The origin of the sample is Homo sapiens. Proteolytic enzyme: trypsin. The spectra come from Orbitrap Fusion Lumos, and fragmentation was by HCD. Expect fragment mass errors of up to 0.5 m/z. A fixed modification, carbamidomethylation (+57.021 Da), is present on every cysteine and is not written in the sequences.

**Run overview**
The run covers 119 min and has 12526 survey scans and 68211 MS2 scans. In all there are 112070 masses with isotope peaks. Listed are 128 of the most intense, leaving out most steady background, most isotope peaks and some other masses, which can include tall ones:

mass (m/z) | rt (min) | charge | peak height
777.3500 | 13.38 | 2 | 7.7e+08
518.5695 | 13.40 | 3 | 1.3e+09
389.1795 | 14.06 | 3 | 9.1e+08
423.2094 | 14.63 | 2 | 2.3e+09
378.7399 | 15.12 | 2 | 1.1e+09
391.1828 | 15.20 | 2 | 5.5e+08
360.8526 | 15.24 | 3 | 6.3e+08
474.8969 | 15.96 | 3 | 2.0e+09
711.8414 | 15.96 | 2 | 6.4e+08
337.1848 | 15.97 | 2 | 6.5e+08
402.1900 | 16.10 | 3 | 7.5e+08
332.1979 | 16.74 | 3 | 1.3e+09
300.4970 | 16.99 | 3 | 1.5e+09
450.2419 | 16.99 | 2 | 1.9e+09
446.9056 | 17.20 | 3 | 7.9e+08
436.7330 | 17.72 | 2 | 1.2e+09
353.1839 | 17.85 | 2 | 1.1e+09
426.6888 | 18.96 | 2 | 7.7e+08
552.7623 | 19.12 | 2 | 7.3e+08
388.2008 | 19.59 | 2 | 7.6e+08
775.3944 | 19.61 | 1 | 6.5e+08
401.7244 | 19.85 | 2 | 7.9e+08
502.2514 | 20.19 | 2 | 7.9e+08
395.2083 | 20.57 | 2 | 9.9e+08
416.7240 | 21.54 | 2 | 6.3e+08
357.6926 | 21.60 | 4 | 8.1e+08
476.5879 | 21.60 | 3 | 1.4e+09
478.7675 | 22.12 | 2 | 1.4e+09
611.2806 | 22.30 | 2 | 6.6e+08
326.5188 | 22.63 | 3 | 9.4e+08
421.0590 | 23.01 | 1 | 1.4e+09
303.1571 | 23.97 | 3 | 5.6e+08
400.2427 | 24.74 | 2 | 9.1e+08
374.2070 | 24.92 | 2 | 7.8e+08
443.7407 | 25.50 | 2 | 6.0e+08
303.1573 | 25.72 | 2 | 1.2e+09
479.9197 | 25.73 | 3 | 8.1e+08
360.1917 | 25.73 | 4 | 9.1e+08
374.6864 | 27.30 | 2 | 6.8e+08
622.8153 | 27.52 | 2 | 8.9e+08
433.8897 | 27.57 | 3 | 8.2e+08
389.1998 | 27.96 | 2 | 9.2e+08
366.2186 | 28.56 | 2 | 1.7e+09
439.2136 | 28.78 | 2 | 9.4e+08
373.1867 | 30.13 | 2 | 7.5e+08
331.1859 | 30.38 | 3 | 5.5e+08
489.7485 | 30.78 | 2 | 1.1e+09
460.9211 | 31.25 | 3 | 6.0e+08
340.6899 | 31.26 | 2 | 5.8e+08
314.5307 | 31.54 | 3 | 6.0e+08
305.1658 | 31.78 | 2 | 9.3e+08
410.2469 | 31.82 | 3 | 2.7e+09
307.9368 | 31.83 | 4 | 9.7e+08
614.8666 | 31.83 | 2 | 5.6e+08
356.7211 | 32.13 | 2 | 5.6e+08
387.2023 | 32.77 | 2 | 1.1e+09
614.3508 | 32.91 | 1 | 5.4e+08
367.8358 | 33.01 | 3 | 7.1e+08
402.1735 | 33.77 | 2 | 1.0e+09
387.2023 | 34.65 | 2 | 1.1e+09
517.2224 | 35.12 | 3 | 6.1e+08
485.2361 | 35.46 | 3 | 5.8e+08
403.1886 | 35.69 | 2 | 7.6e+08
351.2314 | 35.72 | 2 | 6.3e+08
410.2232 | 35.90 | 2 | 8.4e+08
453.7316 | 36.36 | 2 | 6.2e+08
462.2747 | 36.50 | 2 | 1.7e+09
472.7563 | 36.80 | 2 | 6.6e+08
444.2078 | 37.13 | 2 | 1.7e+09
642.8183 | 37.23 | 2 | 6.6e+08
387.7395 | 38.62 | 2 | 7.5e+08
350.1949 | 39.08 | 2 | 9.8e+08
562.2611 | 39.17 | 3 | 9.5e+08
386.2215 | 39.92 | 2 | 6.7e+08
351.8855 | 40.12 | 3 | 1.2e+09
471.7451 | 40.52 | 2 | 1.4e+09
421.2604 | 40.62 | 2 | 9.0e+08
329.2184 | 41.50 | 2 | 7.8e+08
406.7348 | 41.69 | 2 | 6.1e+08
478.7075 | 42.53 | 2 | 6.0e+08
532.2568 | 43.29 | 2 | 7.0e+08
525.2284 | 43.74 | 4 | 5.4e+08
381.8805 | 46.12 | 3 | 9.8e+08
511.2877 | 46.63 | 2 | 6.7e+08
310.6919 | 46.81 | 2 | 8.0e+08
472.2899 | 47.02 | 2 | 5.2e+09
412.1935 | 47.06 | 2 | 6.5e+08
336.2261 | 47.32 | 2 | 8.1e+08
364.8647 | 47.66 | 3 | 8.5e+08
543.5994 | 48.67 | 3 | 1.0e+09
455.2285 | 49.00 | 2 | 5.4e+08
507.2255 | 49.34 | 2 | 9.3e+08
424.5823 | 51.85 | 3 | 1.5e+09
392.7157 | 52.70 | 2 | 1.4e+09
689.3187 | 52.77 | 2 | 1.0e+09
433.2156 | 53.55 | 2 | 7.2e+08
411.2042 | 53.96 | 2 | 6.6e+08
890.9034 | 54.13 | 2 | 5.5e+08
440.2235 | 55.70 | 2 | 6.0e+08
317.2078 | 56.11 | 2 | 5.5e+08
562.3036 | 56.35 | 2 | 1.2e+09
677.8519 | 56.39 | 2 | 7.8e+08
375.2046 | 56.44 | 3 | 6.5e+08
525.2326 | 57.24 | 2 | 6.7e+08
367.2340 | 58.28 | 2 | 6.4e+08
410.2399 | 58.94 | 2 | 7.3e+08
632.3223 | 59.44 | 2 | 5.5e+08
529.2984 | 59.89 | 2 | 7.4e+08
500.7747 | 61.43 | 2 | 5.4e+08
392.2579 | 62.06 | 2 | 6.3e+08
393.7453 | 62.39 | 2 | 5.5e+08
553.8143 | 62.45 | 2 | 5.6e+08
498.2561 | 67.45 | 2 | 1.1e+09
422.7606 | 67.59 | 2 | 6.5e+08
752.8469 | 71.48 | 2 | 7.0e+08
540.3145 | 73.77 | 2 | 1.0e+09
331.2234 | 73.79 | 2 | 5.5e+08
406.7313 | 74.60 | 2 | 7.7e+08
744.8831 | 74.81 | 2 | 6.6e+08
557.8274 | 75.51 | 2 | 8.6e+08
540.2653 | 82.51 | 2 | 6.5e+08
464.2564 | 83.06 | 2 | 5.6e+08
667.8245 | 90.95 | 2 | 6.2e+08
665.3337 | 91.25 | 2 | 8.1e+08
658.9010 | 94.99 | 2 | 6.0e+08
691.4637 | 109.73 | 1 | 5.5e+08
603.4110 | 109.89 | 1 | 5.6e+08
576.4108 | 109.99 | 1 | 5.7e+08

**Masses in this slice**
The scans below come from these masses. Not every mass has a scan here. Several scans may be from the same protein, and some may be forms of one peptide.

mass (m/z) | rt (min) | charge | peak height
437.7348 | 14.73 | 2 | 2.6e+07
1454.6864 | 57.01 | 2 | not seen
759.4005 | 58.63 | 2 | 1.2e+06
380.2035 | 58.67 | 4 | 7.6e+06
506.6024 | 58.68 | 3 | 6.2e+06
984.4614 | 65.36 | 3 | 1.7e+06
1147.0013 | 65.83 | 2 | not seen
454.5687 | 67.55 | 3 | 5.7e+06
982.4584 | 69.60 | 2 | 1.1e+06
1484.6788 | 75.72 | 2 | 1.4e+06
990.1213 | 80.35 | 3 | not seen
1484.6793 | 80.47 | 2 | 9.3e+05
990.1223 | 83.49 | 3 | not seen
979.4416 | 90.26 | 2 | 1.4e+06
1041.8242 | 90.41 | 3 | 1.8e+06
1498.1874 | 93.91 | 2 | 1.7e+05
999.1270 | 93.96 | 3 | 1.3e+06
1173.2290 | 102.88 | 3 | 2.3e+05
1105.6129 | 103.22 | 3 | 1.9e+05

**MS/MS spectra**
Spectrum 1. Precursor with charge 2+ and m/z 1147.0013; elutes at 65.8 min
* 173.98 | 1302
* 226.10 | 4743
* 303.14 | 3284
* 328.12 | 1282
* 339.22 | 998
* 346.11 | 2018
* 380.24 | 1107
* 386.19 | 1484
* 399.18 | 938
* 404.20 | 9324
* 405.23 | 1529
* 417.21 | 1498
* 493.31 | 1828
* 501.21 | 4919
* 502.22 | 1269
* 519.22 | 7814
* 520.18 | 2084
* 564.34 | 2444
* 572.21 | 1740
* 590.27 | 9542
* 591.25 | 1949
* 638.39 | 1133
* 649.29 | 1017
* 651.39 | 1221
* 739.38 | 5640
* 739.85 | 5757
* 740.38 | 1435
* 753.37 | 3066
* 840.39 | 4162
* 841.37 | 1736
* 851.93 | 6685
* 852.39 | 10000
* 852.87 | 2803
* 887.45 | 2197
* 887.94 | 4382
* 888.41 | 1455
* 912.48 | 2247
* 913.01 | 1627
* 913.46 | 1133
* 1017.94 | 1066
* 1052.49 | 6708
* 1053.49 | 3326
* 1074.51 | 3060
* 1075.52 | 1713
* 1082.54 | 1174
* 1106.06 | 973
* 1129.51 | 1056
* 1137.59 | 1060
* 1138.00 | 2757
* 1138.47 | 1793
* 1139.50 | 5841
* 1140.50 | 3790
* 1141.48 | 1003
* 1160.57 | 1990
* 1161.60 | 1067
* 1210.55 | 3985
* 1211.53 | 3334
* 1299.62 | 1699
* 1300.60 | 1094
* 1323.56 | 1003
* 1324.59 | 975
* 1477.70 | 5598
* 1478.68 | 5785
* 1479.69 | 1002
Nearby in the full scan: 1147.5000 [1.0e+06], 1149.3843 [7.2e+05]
Candidate sequences:
* [+43.0058]-METDAPQPGLASPDSPHDPCK (prob. 70%)
Peak annotations: 852.39 -> y16 2+; 404.20 -> y3; 519.22 -> y4; 1052.49 -> y9; 1139.50 -> y10; 1478.68 -> y14 M+1; 739.38 -> y14 2+; 1477.70 -> y14; 501.21 -> y4-H2O; 840.39 -> y7; 1210.55 -> y11; 1140.50 -> y10 M+1; 1211.53 -> y11 M+1; 1053.49 -> y9 M+1; 753.37 -> y6; 1138.00 -> parent-H2O 2+; 887.45 -> y17 2+; 520.18 -> b4; 591.25 -> b5; 841.37 -> y7 M+1; 386.19 -> y3-H2O; 1137.59 -> b11-NH3; 1323.56 -> y12; 1324.59 -> y12 M+1

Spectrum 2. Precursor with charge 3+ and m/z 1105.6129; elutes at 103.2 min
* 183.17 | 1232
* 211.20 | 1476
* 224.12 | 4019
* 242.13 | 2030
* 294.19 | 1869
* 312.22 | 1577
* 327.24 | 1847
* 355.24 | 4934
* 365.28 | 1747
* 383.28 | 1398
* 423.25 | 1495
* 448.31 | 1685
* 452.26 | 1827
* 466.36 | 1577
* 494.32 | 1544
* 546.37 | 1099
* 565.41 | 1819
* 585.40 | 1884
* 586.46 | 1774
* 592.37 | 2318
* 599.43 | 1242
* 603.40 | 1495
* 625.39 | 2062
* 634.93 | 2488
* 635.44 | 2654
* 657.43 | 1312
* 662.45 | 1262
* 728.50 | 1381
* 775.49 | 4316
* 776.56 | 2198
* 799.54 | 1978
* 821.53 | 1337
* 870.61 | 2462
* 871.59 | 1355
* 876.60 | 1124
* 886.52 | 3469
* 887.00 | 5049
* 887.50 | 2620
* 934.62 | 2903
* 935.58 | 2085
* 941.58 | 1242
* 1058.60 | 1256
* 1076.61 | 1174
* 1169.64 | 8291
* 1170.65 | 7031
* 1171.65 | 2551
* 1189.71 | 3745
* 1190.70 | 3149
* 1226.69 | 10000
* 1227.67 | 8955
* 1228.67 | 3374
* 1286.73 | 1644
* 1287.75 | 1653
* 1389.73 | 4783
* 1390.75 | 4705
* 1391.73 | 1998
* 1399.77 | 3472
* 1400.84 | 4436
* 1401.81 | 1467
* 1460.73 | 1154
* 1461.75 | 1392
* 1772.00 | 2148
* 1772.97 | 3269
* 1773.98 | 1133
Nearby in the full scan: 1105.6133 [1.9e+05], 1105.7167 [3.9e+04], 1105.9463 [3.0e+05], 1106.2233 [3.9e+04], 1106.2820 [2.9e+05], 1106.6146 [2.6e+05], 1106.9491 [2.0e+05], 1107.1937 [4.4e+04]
Candidate sequences:
* [+43.0058]-TPLPSAPVLPELTAIPLTAYGPMAAAAAAAAVVR (prob. 40%)
Peak annotations: 1226.69 -> y14; 1227.67 -> y14 M+1; 1169.64 -> y13; 1170.65 -> y13 M+1; 355.24 -> b3; 1389.73 -> y15; 1390.75 -> y15 M+1; 1400.84 -> b29 2+; 224.12 -> b2-H2O; 1189.71 -> y25-H2O 2+; 886.52 -> y19 2+; 870.61 -> y10; 592.37 -> b6-H2O; 1772.00 -> y19; 242.13 -> b2; 799.54 -> y9; 585.40 -> y13 2+; 327.24 -> a3; 452.26 -> b4; 728.50 -> y8; 871.59 -> y10 M+1; 657.43 -> y7; 941.58 -> y11; 1076.61 -> y23-H2O 2+; 1460.73 -> y16

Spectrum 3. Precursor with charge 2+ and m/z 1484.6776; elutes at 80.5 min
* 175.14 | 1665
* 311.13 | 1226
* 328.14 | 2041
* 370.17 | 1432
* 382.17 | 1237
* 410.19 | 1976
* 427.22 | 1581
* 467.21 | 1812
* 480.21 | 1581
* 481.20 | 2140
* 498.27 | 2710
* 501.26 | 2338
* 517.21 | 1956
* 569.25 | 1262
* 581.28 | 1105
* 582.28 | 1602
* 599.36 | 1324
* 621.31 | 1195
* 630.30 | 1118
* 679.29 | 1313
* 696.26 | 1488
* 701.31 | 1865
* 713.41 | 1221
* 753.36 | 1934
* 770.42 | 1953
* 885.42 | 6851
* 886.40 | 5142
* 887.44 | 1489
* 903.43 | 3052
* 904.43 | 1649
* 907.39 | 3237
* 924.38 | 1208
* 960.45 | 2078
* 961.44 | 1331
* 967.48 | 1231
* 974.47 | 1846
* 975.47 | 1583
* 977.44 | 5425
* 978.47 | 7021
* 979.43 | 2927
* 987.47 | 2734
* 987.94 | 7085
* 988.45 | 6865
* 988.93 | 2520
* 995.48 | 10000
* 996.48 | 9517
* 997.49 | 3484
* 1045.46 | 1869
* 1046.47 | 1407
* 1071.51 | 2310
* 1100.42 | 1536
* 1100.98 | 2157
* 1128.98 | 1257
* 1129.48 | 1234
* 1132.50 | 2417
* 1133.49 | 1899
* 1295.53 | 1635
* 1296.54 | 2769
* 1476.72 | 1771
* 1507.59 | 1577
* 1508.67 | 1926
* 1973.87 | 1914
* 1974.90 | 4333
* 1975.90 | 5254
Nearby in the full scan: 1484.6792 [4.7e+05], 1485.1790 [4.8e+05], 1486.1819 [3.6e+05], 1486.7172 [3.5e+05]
Candidate sequences:
* QAQVATGGGPGAPPGSQPDYSAAW[+15.9949]AEYYR (prob. 75%)
Peak annotations: 995.48 -> b12; 987.94 -> y17 2+; 978.47 -> b12-NH3; 885.42 -> y6-H2O; 977.44 -> b12-H2O; 907.39 -> b11-NH3; 903.43 -> y6; 979.43 -> b12-NH3 M+1; 498.27 -> b5; 1132.50 -> y9; 501.26 -> y3; 481.20 -> b5-NH3; 328.14 -> b3; 410.19 -> b4-NH3; 770.42 -> b9; 753.36 -> b9-NH3; 1973.87 -> y17; 1133.49 -> y9 M+1; 1045.46 -> y8; 701.31 -> y5; 974.47 -> y7; 175.14 -> y1; 904.43 -> y6 M+1; 1295.53 -> y10; 582.28 -> b6-NH3; 427.22 -> b4; 480.21 -> b5-H2O; 1507.59 -> y12; 696.26 -> b8-NH3; 1046.47 -> y8 M+1; 599.36 -> b6; 1128.98 -> y21 2+; 967.48 -> a12; 311.13 -> b3-NH3; 713.41 -> b8; 924.38 -> b11; 630.30 -> y4; 581.28 -> b6-H2O

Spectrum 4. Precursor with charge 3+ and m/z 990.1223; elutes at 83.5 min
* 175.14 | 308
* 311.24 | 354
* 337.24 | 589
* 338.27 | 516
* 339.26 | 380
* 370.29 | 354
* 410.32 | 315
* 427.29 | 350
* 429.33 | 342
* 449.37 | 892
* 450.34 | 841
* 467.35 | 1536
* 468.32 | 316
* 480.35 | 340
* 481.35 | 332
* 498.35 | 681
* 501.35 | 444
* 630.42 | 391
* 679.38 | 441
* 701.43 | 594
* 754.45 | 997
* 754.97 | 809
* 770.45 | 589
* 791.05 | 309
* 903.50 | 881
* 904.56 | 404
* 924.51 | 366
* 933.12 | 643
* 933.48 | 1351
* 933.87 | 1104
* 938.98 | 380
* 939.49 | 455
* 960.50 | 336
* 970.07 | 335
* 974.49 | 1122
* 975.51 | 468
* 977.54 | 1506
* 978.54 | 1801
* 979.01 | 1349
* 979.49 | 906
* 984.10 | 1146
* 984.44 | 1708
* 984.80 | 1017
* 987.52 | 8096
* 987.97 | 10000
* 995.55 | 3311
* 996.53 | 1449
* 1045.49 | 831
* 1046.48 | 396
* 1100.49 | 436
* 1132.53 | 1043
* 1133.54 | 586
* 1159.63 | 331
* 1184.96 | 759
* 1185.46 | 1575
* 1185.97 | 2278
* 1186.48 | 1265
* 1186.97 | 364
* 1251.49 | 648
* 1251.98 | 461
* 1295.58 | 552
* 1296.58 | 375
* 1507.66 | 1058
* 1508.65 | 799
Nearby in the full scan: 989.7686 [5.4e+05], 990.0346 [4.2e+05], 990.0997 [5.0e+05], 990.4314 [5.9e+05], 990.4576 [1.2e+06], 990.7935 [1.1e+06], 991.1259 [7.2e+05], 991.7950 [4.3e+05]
Candidate sequences:
* QAQVATGGGPGAPPGSQPDYSAAW[+15.9949]AEYYR (prob. 90%)
Peak annotations: 987.52 -> y17 2+; 995.55 -> b12; 1185.97 -> y23 2+; 978.54 -> b12-NH3 or y17-H2O 2+; 984.44 -> parent-H2O 3+; 977.54 -> b12-H2O; 996.53 -> b12 M+1; 974.49 -> y7; 1507.66 -> y12; 1132.53 -> y9; 754.45 -> y12 2+; 903.50 -> y6; 1045.49 -> y8; 1508.65 -> y12 M+1; 498.35 -> b5; 701.43 -> y5; 770.45 -> b9; 1133.54 -> y9 M+1; 1295.58 -> y10; 975.51 -> y7 M+1; 501.35 -> y3; 1100.49 -> y20 2+; 904.56 -> y6 M+1; 1046.48 -> y8 M+1; 630.42 -> y4; 938.98 -> y16 2+; 1296.58 -> y10 M+1; 924.51 -> b11; 311.24 -> b3-NH3; 427.29 -> b4; 480.35 -> b5-H2O; 410.32 -> b4-NH3; 175.14 -> y1

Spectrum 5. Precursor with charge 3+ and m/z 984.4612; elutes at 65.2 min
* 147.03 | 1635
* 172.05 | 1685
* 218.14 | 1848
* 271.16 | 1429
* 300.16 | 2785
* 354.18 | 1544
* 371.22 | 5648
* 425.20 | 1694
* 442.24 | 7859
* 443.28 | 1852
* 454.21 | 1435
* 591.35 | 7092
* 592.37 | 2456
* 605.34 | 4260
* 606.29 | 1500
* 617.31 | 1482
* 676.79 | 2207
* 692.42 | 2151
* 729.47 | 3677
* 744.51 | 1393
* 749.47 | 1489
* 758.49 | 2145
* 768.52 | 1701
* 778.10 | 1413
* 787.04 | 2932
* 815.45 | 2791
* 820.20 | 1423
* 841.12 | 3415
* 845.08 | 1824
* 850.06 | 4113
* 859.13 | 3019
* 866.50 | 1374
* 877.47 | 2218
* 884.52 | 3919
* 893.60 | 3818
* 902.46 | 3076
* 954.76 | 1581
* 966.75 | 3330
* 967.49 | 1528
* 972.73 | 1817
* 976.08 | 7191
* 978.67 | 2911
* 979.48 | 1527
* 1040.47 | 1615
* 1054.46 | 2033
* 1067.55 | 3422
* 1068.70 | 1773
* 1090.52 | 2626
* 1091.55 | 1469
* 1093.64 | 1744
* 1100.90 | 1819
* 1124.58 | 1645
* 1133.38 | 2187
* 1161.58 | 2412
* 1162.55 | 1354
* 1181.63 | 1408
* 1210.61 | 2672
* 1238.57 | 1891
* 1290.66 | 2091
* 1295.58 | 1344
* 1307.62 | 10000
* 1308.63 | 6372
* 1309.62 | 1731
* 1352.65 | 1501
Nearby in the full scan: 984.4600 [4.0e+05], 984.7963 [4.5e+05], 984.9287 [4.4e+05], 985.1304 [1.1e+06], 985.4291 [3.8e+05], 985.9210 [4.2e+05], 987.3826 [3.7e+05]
Candidate sequences:
* [+43.0058]-QQAAYYGQTPGPGGPQPPPTQQGQQQAQ (prob. 40%)
Peak annotations: 1307.62 -> y12; 442.24 -> b4; 1308.63 -> y12 M+1; 371.22 -> b3; 605.34 -> b5; 978.67 -> parent-H2O 3+; 300.16 -> b2; 1210.61 -> y11; 1290.66 -> y12-NH3; 1054.46 -> b9; 443.28 -> b4 M+1; 218.14 -> y2; 425.20 -> b4-NH3; 172.05 -> b1; 147.03 -> y1; 354.18 -> b3-NH3; 606.29 -> b5 M+1

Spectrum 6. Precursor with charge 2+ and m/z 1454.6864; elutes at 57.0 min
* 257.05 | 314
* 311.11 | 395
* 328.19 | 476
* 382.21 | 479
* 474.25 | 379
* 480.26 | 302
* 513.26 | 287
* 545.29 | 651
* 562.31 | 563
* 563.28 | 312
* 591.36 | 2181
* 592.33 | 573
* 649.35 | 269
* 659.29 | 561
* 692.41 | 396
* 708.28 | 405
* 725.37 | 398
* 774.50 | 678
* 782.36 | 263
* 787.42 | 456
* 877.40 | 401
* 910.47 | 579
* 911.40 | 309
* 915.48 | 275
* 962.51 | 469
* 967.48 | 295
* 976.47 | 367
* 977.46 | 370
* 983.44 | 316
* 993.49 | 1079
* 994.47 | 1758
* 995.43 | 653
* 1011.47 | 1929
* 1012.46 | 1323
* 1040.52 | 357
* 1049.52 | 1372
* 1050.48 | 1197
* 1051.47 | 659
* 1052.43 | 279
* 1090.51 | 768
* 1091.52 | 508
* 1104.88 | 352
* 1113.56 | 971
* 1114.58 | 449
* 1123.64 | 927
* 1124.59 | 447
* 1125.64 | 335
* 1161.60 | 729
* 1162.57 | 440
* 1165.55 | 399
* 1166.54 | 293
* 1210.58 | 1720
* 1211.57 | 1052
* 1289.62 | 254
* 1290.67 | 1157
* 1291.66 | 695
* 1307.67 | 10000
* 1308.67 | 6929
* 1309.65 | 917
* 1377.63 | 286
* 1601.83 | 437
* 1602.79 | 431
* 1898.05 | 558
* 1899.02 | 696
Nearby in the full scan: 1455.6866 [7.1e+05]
Candidate sequences:
* QQAAYYGQTPGPGGPQPPPTQQGQQQAQ (prob. 99%)
Peak annotations: 1307.67 -> y12; 1308.67 -> y12 M+1; 1011.47 -> b9; 994.47 -> b9-NH3; 1210.58 -> y11; 1012.46 -> b9 M+1; 1290.67 -> y12-NH3; 993.49 -> b9-H2O; 1211.57 -> y11 M+1; 1113.56 -> y10; 1090.51 -> b10-H2O; 1899.02 -> y19 M+1; 995.43 -> b9-NH3 M+1; 545.29 -> b5-NH3; 910.47 -> b8; 562.31 -> b5; 659.29 -> y6; 1898.05 -> y19; 382.21 -> b4-NH3; 787.42 -> y7; 1114.58 -> y10 M+1; 1601.83 -> b16; 1602.79 -> b16 M+1; 708.28 -> b6-NH3; 1165.55 -> b11; 725.37 -> b6; 311.11 -> b3-NH3; 474.25 -> y4; 983.44 -> a9; 257.05 -> b2; 911.40 -> b8 M+1; 1166.54 -> b11 M+1; 915.48 -> y8; 782.36 -> b7; 1289.62 -> y12-H2O

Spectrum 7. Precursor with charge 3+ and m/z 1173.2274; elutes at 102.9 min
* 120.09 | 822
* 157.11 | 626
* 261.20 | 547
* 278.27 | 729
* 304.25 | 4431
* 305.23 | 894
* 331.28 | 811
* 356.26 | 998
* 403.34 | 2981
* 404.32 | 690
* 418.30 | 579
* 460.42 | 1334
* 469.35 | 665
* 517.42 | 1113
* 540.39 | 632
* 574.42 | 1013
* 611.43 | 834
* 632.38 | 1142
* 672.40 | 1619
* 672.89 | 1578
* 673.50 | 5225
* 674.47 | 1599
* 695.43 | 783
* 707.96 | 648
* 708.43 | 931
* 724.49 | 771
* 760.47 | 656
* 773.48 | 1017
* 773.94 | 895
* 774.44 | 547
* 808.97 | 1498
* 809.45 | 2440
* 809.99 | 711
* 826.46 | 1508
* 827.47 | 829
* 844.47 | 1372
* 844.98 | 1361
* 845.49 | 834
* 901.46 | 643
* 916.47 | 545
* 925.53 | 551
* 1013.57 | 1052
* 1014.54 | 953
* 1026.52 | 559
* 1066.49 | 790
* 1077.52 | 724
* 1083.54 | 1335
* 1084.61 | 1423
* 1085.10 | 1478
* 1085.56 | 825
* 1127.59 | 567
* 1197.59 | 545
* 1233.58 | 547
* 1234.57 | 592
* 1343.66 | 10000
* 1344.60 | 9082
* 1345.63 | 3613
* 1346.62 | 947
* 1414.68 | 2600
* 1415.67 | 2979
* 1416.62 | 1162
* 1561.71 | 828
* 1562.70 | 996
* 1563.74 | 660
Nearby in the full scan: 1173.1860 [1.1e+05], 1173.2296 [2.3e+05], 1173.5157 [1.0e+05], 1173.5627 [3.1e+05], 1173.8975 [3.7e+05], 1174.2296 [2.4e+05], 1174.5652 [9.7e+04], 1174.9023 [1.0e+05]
Candidate sequences:
* [+43.0058]-IFVGNVDGADTTPEELAALFAPYGTVMSCAVMK (prob. 90%)
Peak annotations: 1343.66 -> y12; 1344.60 -> y12 M+1; 673.50 -> b6; 304.25 -> b2; 403.34 -> b3; 1414.68 -> y13; 809.45 -> y7-NH3; 672.40 -> y12 2+; 674.47 -> b6 M+1; 826.46 -> y7; 1083.54 -> y10; 460.42 -> b4; 1013.57 -> b10-H2O; 574.42 -> b5; 1561.71 -> y14; 120.09 -> imm(F); 1066.49 -> y10-NH3; 695.43 -> y6; 278.27 -> y2; 404.32 -> b3 M+1; 760.47 -> a7; 707.96 -> y13 2+; 157.11 -> b1; 1127.59 -> b22-H2O 2+; 1026.52 -> y9; 925.53 -> y8; 261.20 -> y2-NH3; 1233.58 -> b12; 916.47 -> b9

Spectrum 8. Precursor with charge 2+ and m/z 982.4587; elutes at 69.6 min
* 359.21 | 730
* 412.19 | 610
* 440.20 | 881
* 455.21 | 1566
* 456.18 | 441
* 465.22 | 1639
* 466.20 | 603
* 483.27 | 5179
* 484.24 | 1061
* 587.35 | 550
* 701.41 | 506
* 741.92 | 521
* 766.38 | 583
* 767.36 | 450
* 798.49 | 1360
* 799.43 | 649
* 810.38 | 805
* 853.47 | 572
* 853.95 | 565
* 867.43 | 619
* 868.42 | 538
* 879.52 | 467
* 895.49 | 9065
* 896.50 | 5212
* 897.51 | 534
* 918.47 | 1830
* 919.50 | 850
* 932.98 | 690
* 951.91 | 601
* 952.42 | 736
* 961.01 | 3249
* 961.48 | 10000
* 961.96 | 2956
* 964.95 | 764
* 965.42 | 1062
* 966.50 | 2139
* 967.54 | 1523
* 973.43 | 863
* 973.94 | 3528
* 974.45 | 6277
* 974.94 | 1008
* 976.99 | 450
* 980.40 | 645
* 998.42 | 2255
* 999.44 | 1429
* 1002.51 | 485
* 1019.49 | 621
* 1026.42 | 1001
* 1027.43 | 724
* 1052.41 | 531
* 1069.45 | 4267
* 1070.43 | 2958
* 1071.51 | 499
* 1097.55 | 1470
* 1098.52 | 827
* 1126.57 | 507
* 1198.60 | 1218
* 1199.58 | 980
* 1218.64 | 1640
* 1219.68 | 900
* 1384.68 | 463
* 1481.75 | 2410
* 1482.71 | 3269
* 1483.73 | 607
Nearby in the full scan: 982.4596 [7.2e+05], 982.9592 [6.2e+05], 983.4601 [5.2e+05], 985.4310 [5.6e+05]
Candidate sequences:
* [+43.0058]-GTGSHPWTMAPPPGSTPSR (prob. 75%)
Peak annotations: 895.49 -> y9; 896.50 -> y9 M+1; 483.27 -> b5; 1069.45 -> b10; 973.94 -> parent-H2O 2+; 1070.43 -> b10 M+1; 1481.75 -> y14; 998.42 -> b9; 966.50 -> y10; 465.22 -> b5-H2O; 455.21 -> a5; 967.54 -> y10 M+1; 1097.55 -> y11; 999.44 -> b9 M+1; 798.49 -> y8; 1198.60 -> y12; 484.24 -> b5 M+1; 1199.58 -> y12 M+1; 1098.52 -> y11 M+1; 810.38 -> y15 2+; 359.21 -> y3; 799.43 -> y8 M+1; 980.40 -> b9-H2O; 867.43 -> b8; 766.38 -> b7; 853.47 -> y16 2+; 587.35 -> y6-NH3; 1052.41 -> b10-NH3; 701.41 -> y7; 1384.68 -> y13

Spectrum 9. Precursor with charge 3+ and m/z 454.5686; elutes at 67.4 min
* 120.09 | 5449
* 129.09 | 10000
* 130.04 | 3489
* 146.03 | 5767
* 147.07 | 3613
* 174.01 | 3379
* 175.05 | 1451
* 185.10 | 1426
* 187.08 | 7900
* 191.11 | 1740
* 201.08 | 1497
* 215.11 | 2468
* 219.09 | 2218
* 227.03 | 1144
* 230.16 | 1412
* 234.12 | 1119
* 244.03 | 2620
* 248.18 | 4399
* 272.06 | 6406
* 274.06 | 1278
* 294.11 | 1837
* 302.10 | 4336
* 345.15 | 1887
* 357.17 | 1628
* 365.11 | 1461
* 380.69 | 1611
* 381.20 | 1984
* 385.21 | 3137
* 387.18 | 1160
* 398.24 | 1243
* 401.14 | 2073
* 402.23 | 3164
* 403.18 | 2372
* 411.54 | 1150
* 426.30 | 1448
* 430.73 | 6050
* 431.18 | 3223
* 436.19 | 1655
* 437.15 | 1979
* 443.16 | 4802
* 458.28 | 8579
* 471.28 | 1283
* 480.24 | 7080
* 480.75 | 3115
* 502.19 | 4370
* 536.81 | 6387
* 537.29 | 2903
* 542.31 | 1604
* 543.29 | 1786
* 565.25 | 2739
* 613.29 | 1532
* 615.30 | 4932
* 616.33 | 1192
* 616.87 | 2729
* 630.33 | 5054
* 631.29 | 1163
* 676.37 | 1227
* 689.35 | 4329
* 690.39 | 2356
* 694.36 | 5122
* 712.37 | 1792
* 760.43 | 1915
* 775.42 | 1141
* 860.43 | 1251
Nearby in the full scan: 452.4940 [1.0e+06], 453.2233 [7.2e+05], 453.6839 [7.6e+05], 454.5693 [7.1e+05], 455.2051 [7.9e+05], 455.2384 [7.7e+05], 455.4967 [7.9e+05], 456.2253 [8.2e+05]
Candidate sequences:
* ECLVMRDPLTK (prob. 99%)
Peak annotations: 129.09 -> y1-H2O; 458.28 -> y4; 480.24 -> y8 2+; 272.06 -> b2-H2O; 536.81 -> y9 2+; 430.73 -> y7 2+; 248.18 -> y2; 502.19 -> b4; 616.87 -> y10 2+; 244.03 -> y6 3+; 365.11 -> y6 2+; 860.43 -> y7

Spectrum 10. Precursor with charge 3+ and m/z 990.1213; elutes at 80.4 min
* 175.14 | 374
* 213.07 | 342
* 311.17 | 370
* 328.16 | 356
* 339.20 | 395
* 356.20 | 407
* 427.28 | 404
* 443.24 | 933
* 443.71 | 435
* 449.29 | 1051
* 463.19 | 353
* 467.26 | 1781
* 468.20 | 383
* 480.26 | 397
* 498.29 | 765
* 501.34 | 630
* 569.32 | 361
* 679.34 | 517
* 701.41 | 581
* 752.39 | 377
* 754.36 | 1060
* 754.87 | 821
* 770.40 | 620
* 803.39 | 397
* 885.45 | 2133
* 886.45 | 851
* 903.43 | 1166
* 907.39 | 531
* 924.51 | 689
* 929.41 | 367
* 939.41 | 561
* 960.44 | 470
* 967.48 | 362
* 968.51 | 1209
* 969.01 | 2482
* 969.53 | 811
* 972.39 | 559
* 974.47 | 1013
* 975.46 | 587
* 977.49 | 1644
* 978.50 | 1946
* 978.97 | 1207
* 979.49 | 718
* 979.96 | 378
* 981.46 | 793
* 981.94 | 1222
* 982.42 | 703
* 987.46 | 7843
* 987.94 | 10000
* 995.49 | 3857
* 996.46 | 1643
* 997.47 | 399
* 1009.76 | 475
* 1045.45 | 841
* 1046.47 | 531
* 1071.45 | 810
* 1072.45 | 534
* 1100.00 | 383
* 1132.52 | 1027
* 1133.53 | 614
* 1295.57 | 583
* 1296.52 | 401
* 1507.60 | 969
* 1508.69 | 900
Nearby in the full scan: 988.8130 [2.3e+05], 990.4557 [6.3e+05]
The same precursor as scan 4, but 3 min earlier. The peaks in common include that scan's y7, y8, y9, y10, y12, y12 2+, y17 2+ and y20 2+.
Candidate sequences:
* QAQVATGGGPGAPPGSQPDYSAAW[+15.9949]AEYYR (prob. 90%)
Peak annotations: 987.94 -> y17 2+; 995.49 -> b12; 885.45 -> y6-H2O; 978.50 -> b12-NH3 or y17-H2O 2+; 977.49 -> b12-H2O; 996.46 -> b12 M+1; 903.43 -> y6; 754.36 -> y12 2+; 1132.52 -> y9; 974.47 -> y7; 1507.60 -> y12; 1508.69 -> y12 M+1; 886.45 -> y6-H2O M+1; 1045.45 -> y8; 498.29 -> b5; 924.51 -> b11; 501.34 -> y3; 770.40 -> b9; 1133.53 -> y9 M+1; 975.46 -> y7 M+1; 1295.57 -> y10; 701.41 -> y5; 907.39 -> b11-NH3; 1046.47 -> y8 M+1; 427.28 -> b4; 1296.52 -> y10 M+1; 480.26 -> b5-H2O; 1100.00 -> y20 2+; 752.39 -> b9-H2O; 175.14 -> y1; 311.17 -> b3-NH3; 967.48 -> a12; 328.16 -> b3

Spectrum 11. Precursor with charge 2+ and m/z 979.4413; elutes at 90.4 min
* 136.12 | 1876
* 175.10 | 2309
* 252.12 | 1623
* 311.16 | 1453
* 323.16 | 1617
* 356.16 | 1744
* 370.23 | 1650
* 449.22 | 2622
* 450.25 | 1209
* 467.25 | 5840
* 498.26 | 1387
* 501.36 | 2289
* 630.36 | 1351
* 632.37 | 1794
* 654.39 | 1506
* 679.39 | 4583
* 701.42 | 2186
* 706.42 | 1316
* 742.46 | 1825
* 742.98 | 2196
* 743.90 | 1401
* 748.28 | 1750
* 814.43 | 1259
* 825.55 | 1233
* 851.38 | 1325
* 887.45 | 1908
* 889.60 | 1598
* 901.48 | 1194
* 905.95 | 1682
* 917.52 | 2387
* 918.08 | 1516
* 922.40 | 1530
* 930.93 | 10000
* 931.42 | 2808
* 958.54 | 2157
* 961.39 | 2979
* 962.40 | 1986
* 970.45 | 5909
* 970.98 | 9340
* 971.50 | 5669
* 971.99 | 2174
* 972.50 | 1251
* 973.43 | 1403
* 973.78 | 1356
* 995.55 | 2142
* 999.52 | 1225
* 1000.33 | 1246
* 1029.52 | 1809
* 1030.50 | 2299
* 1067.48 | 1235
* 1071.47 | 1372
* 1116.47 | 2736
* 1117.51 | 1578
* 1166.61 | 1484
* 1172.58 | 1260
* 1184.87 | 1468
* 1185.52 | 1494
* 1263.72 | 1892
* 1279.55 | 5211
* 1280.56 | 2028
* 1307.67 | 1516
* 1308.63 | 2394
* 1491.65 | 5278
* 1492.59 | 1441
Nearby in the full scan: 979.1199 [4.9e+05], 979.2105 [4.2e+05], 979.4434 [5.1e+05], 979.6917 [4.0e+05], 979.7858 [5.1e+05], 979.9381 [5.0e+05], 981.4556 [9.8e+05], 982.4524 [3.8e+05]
Relative to scan 10, the neutral mass is about 1010.47 Da lighter. Recurring here: that scan's y1, y3 and y5.
Candidate sequences:
* PPGSQPDYSAAWAEYYR (prob. 99%)
Peak annotations: 930.93 -> y16 2+; 970.45 -> parent-H2O 2+; 467.25 -> b5; 1491.65 -> y12; 1279.55 -> y10; 679.39 -> b7; 1116.47 -> y9; 449.22 -> b5-H2O; 175.10 -> y1; 501.36 -> y3; 701.42 -> y5; 958.54 -> y7; 1280.56 -> y10 M+1; 887.45 -> y6; 136.12 -> imm(Y); 1029.52 -> y8; 252.12 -> b3; 1117.51 -> y9 M+1; 311.16 -> a4; 1492.59 -> y12 M+1; 1071.47 -> b11; 630.36 -> y4; 1000.33 -> b10

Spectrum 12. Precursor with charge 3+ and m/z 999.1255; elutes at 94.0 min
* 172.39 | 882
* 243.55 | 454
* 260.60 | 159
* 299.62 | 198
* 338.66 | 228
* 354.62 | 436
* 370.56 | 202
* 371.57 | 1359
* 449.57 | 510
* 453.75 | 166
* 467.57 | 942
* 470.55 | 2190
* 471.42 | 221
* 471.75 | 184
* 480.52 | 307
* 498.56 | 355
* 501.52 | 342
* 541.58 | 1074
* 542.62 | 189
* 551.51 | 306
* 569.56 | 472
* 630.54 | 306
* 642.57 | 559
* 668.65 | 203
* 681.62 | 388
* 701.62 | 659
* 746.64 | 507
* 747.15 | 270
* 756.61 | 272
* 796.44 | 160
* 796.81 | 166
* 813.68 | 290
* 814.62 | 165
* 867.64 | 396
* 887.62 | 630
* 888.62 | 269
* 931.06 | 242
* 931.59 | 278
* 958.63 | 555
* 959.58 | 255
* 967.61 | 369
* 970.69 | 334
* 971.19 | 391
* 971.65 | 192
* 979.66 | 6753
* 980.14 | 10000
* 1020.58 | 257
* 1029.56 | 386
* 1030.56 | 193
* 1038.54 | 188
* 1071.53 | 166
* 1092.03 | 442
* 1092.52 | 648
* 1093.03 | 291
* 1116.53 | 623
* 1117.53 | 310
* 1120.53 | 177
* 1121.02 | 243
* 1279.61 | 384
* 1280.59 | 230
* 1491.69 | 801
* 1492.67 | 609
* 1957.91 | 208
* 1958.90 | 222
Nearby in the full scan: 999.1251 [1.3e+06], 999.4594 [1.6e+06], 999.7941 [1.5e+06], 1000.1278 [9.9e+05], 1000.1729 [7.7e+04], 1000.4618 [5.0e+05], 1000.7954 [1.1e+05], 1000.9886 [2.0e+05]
Relative to scan 4, the neutral mass is about 27.01 Da heavier. Shared peaks include that scan's y3, y4 and y5.
Candidate sequences:
* [+43.0058]-QAQVATGGGPGAPPGSQPDYSAAWAEYYR (prob. 90%)
Peak annotations: 979.66 -> y17 2+; 470.55 -> b4; 371.57 -> b3; 541.58 -> b5; 172.39 -> b1; 1491.69 -> y12; 701.62 -> y5; 887.62 -> y6; 1492.67 -> y12 M+1; 642.57 -> b6; 958.63 -> y7; 746.64 -> y12 2+; 243.55 -> b2; 681.62 -> b7-H2O; 1029.56 -> y8; 967.61 -> b11; 501.52 -> y3; 970.69 -> y17-H2O 2+; 630.54 -> y4; 813.68 -> b9; 756.61 -> b8; 888.62 -> y6 M+1; 959.58 -> y7 M+1; 931.06 -> y16 2+; 471.42 -> b4 M+1; 1030.56 -> y8 M+1; 542.62 -> b5 M+1; 814.62 -> b9 M+1

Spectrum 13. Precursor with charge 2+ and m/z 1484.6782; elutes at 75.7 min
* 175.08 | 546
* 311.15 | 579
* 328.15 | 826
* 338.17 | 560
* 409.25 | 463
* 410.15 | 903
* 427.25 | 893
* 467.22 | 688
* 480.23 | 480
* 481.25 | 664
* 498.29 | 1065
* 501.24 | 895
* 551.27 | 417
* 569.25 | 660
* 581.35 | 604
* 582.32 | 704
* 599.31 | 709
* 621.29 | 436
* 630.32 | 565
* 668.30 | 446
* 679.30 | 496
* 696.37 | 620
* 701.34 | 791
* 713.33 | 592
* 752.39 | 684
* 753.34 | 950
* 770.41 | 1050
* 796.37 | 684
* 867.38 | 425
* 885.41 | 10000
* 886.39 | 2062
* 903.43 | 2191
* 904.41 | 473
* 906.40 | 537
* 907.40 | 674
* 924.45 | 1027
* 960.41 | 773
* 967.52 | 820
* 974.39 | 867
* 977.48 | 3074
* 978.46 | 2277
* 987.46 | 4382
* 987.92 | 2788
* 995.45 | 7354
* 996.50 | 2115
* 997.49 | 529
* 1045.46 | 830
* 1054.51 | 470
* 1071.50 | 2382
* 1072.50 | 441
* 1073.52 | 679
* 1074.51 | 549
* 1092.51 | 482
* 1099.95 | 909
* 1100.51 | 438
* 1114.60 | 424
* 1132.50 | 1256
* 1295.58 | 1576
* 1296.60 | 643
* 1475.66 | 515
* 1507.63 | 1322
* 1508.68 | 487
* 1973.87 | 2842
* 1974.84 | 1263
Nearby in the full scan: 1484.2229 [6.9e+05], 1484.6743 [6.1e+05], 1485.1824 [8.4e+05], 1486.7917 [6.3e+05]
Same neutral mass as scan 10, in a different charge state, but 5 min earlier. The peaks in common include scan 10's y6, y7, y8, y9, y10, y12, y17 2+ and y20 2+.
Candidate sequences:
* QAQVATGGGPGAPPGSQPDYSAAW[+15.9949]AEYYR (prob. 90%)
Peak annotations: 885.41 -> y6-H2O; 995.45 -> b12; 987.46 -> y17 2+; 977.48 -> b12-H2O; 1973.87 -> y17; 903.43 -> y6; 996.50 -> b12 M+1; 1295.58 -> y10; 1507.63 -> y12; 1974.84 -> y17 M+1; 1132.50 -> y9; 498.29 -> b5; 770.41 -> b9; 924.45 -> b11; 753.34 -> b9-NH3; 1099.95 -> y20 2+; 410.15 -> b4-NH3; 501.24 -> y3; 427.25 -> b4; 974.39 -> y7; 1045.46 -> y8; 328.15 -> b3; 967.52 -> a12; 701.34 -> y5; 599.31 -> b6; 582.32 -> b6-NH3; 752.39 -> b9-H2O; 907.40 -> b11-NH3; 481.25 -> b5-NH3; 1296.60 -> y10 M+1; 696.37 -> b8-NH3; 581.35 -> b6-H2O; 713.33 -> b8; 311.15 -> b3-NH3; 630.32 -> y4; 338.17 -> y2; 175.08 -> y1; 906.40 -> b11-H2O; 1475.66 -> parent-H2O 2+; 1508.68 -> y12 M+1; 1092.51 -> b13; 480.23 -> b5-H2O; 904.41 -> y6 M+1; 409.25 -> b4-H2O; 867.38 -> b10; 1114.60 -> y9-H2O

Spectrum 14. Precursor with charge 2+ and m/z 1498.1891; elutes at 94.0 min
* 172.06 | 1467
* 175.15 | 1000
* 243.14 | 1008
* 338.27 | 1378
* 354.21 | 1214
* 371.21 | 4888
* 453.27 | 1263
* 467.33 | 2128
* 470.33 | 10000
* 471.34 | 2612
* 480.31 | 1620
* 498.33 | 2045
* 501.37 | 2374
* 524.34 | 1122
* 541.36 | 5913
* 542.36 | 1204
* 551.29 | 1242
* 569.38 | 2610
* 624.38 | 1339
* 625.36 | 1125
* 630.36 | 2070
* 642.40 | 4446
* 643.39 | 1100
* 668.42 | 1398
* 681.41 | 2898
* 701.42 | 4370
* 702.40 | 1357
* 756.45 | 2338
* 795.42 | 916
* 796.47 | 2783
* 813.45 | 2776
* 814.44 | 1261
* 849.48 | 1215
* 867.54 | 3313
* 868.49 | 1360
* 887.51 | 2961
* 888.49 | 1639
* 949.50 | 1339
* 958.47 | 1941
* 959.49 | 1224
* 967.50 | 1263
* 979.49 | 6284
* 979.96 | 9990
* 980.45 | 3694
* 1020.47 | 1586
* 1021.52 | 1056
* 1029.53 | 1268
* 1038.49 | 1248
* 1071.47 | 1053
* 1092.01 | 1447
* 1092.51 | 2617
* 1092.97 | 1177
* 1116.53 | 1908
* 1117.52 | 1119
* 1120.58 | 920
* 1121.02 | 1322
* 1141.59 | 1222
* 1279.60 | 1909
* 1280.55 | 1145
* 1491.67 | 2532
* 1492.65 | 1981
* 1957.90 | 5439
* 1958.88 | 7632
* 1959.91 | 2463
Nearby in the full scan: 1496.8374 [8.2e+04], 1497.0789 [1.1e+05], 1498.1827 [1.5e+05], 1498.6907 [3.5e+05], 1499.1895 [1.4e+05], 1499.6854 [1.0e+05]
Same neutral mass as scan 12, at another charge and at about the same time. The peaks in common include that scan's y3, y4, y5, y6, y7, y8, y12 and y17 2+.
Candidate sequences:
* [+43.0058]-QAQVATGGGPGAPPGSQPDYSAAWAEYYR (prob. 90%)
Peak annotations: 470.33 -> b4; 1958.88 -> y17 M+1; 979.49 -> y17 2+; 541.36 -> b5; 1957.90 -> y17; 371.21 -> b3; 642.40 -> b6; 701.42 -> y5; 887.51 -> y6; 681.41 -> b7-H2O; 796.47 -> b9-NH3; 813.45 -> b9; 471.34 -> b4 M+1; 1491.67 -> y12; 501.37 -> y3; 756.45 -> b8; 630.36 -> y4; 1492.65 -> y12 M+1; 958.47 -> y7; 1279.60 -> y10; 1116.53 -> y9; 888.49 -> y6 M+1; 1020.47 -> b12-H2O; 172.06 -> b1; 1092.01 -> y20 2+; 338.27 -> y2; 702.40 -> y5 M+1; 624.38 -> b6-H2O; 949.50 -> b11-H2O; 1029.53 -> y8; 453.27 -> b4-NH3; 967.50 -> b11; 814.44 -> b9 M+1; 1038.49 -> b12; 959.49 -> y7 M+1; 354.21 -> b3-NH3; 542.36 -> b5 M+1; 1280.55 -> y10 M+1; 524.34 -> b5-NH3; 643.39 -> b6 M+1; 243.14 -> b2; 175.15 -> y1; 1120.58 -> y21 2+; 795.42 -> b9-H2O

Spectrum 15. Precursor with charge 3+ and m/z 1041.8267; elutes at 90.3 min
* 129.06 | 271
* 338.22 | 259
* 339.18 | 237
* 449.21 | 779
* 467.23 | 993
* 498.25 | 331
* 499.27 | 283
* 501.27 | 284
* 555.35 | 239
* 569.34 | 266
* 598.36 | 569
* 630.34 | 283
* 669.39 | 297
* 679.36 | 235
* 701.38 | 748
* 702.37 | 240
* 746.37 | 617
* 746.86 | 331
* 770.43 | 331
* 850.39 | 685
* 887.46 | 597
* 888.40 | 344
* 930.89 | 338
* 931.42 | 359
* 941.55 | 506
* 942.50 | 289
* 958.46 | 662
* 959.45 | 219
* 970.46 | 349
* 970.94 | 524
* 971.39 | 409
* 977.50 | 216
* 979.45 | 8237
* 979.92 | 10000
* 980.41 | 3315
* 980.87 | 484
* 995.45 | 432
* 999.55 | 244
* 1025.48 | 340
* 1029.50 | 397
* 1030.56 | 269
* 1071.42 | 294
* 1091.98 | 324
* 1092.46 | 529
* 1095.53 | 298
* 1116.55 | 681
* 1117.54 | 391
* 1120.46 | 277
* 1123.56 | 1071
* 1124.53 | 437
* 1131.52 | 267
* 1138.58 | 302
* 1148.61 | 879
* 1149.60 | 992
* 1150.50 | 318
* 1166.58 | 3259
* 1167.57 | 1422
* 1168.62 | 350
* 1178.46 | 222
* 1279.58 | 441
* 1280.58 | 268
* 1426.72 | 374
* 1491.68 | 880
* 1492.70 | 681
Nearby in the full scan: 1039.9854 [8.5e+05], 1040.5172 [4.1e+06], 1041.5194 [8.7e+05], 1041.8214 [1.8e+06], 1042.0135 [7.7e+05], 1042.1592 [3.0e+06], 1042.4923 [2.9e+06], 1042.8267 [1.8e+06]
Candidate sequences:
* K[+43.0058]QAQVATGGGPGAPPGSQPDYSAAWAEYYR (prob. 25%)
* [+43.0058]-KQAQVATGGGPGAPPGSQPDYSAAWAEYYR (prob. 10%)
Same sequence; the site is what is uncertain.
Peak annotations (best match): 979.92 -> y17 2+; 1166.58 -> b13; 1167.57 -> b13 M+1; 1491.68 -> y12; 1148.61 -> b13-H2O; 701.38 -> y5; 1492.70 -> y12 M+1; 1116.55 -> y9; 958.46 -> y7; 746.37 -> y12 2+; 887.46 -> y6; 598.36 -> b5; 941.55 -> b10; 1279.58 -> y10; 1029.50 -> y8; 1117.54 -> y9 M+1; 970.46 -> y17-H2O 2+; 888.40 -> y6 M+1; 930.89 -> y16 2+; 770.43 -> b7; 1091.98 -> y20 2+; 1138.58 -> a13; 1095.53 -> b12; 669.39 -> b6; 942.50 -> b10 M+1; 501.27 -> y3; 630.34 -> y4; 1120.46 -> y21 2+; 1030.56 -> y8 M+1; 1280.58 -> y10 M+1; 338.22 -> y2; 702.37 -> y5 M+1; 959.45 -> y7 M+1

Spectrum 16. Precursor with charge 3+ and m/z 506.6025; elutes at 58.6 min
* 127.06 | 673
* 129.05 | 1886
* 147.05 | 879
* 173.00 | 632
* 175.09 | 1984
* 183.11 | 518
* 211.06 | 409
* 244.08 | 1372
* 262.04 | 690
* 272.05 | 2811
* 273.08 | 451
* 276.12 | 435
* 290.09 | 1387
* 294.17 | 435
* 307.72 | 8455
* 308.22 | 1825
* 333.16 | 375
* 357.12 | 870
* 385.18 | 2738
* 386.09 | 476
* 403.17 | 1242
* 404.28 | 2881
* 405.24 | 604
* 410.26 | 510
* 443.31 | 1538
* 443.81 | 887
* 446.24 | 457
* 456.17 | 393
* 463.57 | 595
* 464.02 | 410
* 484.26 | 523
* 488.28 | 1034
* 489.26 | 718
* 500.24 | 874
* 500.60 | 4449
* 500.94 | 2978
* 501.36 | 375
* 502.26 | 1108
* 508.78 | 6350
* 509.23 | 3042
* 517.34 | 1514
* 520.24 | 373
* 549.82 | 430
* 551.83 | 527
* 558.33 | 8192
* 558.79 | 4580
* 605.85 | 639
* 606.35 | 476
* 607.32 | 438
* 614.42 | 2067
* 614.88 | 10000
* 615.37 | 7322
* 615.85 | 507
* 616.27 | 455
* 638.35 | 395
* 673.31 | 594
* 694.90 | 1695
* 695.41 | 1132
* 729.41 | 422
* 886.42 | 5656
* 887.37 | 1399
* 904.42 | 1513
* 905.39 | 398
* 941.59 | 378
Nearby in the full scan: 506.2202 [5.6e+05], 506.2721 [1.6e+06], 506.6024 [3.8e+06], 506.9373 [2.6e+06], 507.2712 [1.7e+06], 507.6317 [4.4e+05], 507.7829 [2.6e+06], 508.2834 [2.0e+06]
Relative to scan 9, this peptide measures about 156.10 Da heavier. The peaks in common include that scan's b4. Shifted by that mass, divided by the ion's charge: scan 9's y2 to 404.28 (y3 here), y4 to 614.42 (y5 here), y6 2+ to 443.31 (y7 2+ here), y7 2+ to 508.78 (y8 2+ here), y8 2+ to 558.79 (y9 2+ here).
Candidate sequences:
* ECLVMRDPLTKR (prob. 99%)
Peak annotations: 614.88 -> y10 2+; 307.72 -> y5 2+; 508.78 -> y8 2+; 886.42 -> b7-H2O; 558.79 -> y9 2+; 500.60 -> parent-H2O 3+; 404.28 -> y3; 272.05 -> b2-H2O; 385.18 -> b3-H2O; 614.42 -> y5; 175.09 -> y1; 694.90 -> y11 2+; 443.31 -> y7 2+; 517.34 -> y4; 904.42 -> b7; 887.37 -> b7-H2O M+1; 290.09 -> b2; 244.08 -> y6 3+; 403.17 -> b3; 502.26 -> b4; 262.04 -> a2; 405.24 -> y3 M+1; 484.26 -> b4-H2O; 386.09 -> b3-H2O M+1; 729.41 -> y6; 905.39 -> b7 M+1

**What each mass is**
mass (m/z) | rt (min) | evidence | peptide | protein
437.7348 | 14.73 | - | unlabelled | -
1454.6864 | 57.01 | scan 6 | QQAAYYGQTPGPGGPQPPPTQQGQQQAQ | KHSRP
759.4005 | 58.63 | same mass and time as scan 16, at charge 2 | ECLVMRDPLTKR | MSI1
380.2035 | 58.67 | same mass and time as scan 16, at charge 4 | ECLVMRDPLTKR | MSI1
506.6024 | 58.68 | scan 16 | ECLVMRDPLTKR | MSI1
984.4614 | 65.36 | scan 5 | [+43.0058]-QQAAYYGQTPGPGGPQPPPTQQGQQQAQ (only a guess) | KHSRP, if the peptide is right
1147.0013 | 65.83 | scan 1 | [+43.0058]-METDAPQPGLASPDSPHDPCK (uncertain) | MSI1, if the peptide is right
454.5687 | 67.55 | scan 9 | ECLVMRDPLTK | MSI1
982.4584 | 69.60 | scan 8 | [+43.0058]-GTGSHPWTMAPPPGSTPSR (uncertain) | MSI1, if the peptide is right
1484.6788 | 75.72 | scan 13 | QAQVATGGGPGAPPGSQPDYSAAW[+15.9949]AEYYR | KHSRP
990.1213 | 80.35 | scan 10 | QAQVATGGGPGAPPGSQPDYSAAW[+15.9949]AEYYR | KHSRP
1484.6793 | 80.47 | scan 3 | QAQVATGGGPGAPPGSQPDYSAAW[+15.9949]AEYYR (uncertain) | KHSRP, if the peptide is right
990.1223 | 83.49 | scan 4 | QAQVATGGGPGAPPGSQPDYSAAW[+15.9949]AEYYR | KHSRP
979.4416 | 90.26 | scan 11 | PPGSQPDYSAAWAEYYR | KHSRP
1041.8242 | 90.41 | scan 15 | K[+43.0058]QAQVATGGGPGAPPGSQPDYSAAWAEYYR (only a guess) | KHSRP, if the peptide is right
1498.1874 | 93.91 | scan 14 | [+43.0058]-QAQVATGGGPGAPPGSQPDYSAAWAEYYR | KHSRP
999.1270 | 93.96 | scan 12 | [+43.0058]-QAQVATGGGPGAPPGSQPDYSAAWAEYYR | KHSRP
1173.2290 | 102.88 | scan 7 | [+43.0058]-IFVGNVDGADTTPEELAALFAPYGTVMSCAVMK | RBM14
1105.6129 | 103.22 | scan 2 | [+43.0058]-TPLPSAPVLPELTAIPLTAYGPMAAAAAAAAVVR (only a guess) | MSI1, if the peptide is right

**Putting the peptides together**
- Scans 4, 6, 10, 11, 12, 13 and 14: 3 peptides of Far upstream element-binding protein 2 (KHSRP, Q92945). These scans cover residues 655-711 of its 711 residues. Scans 3, 5 and 15 may belong here too.
- Scans 9 and 16: 2 peptides of RNA-binding protein Musashi homolog 1 (MSI1, O43347). These scans cover residues 48-59 of its 362 residues. Scans 1, 2 and 8 may belong here too.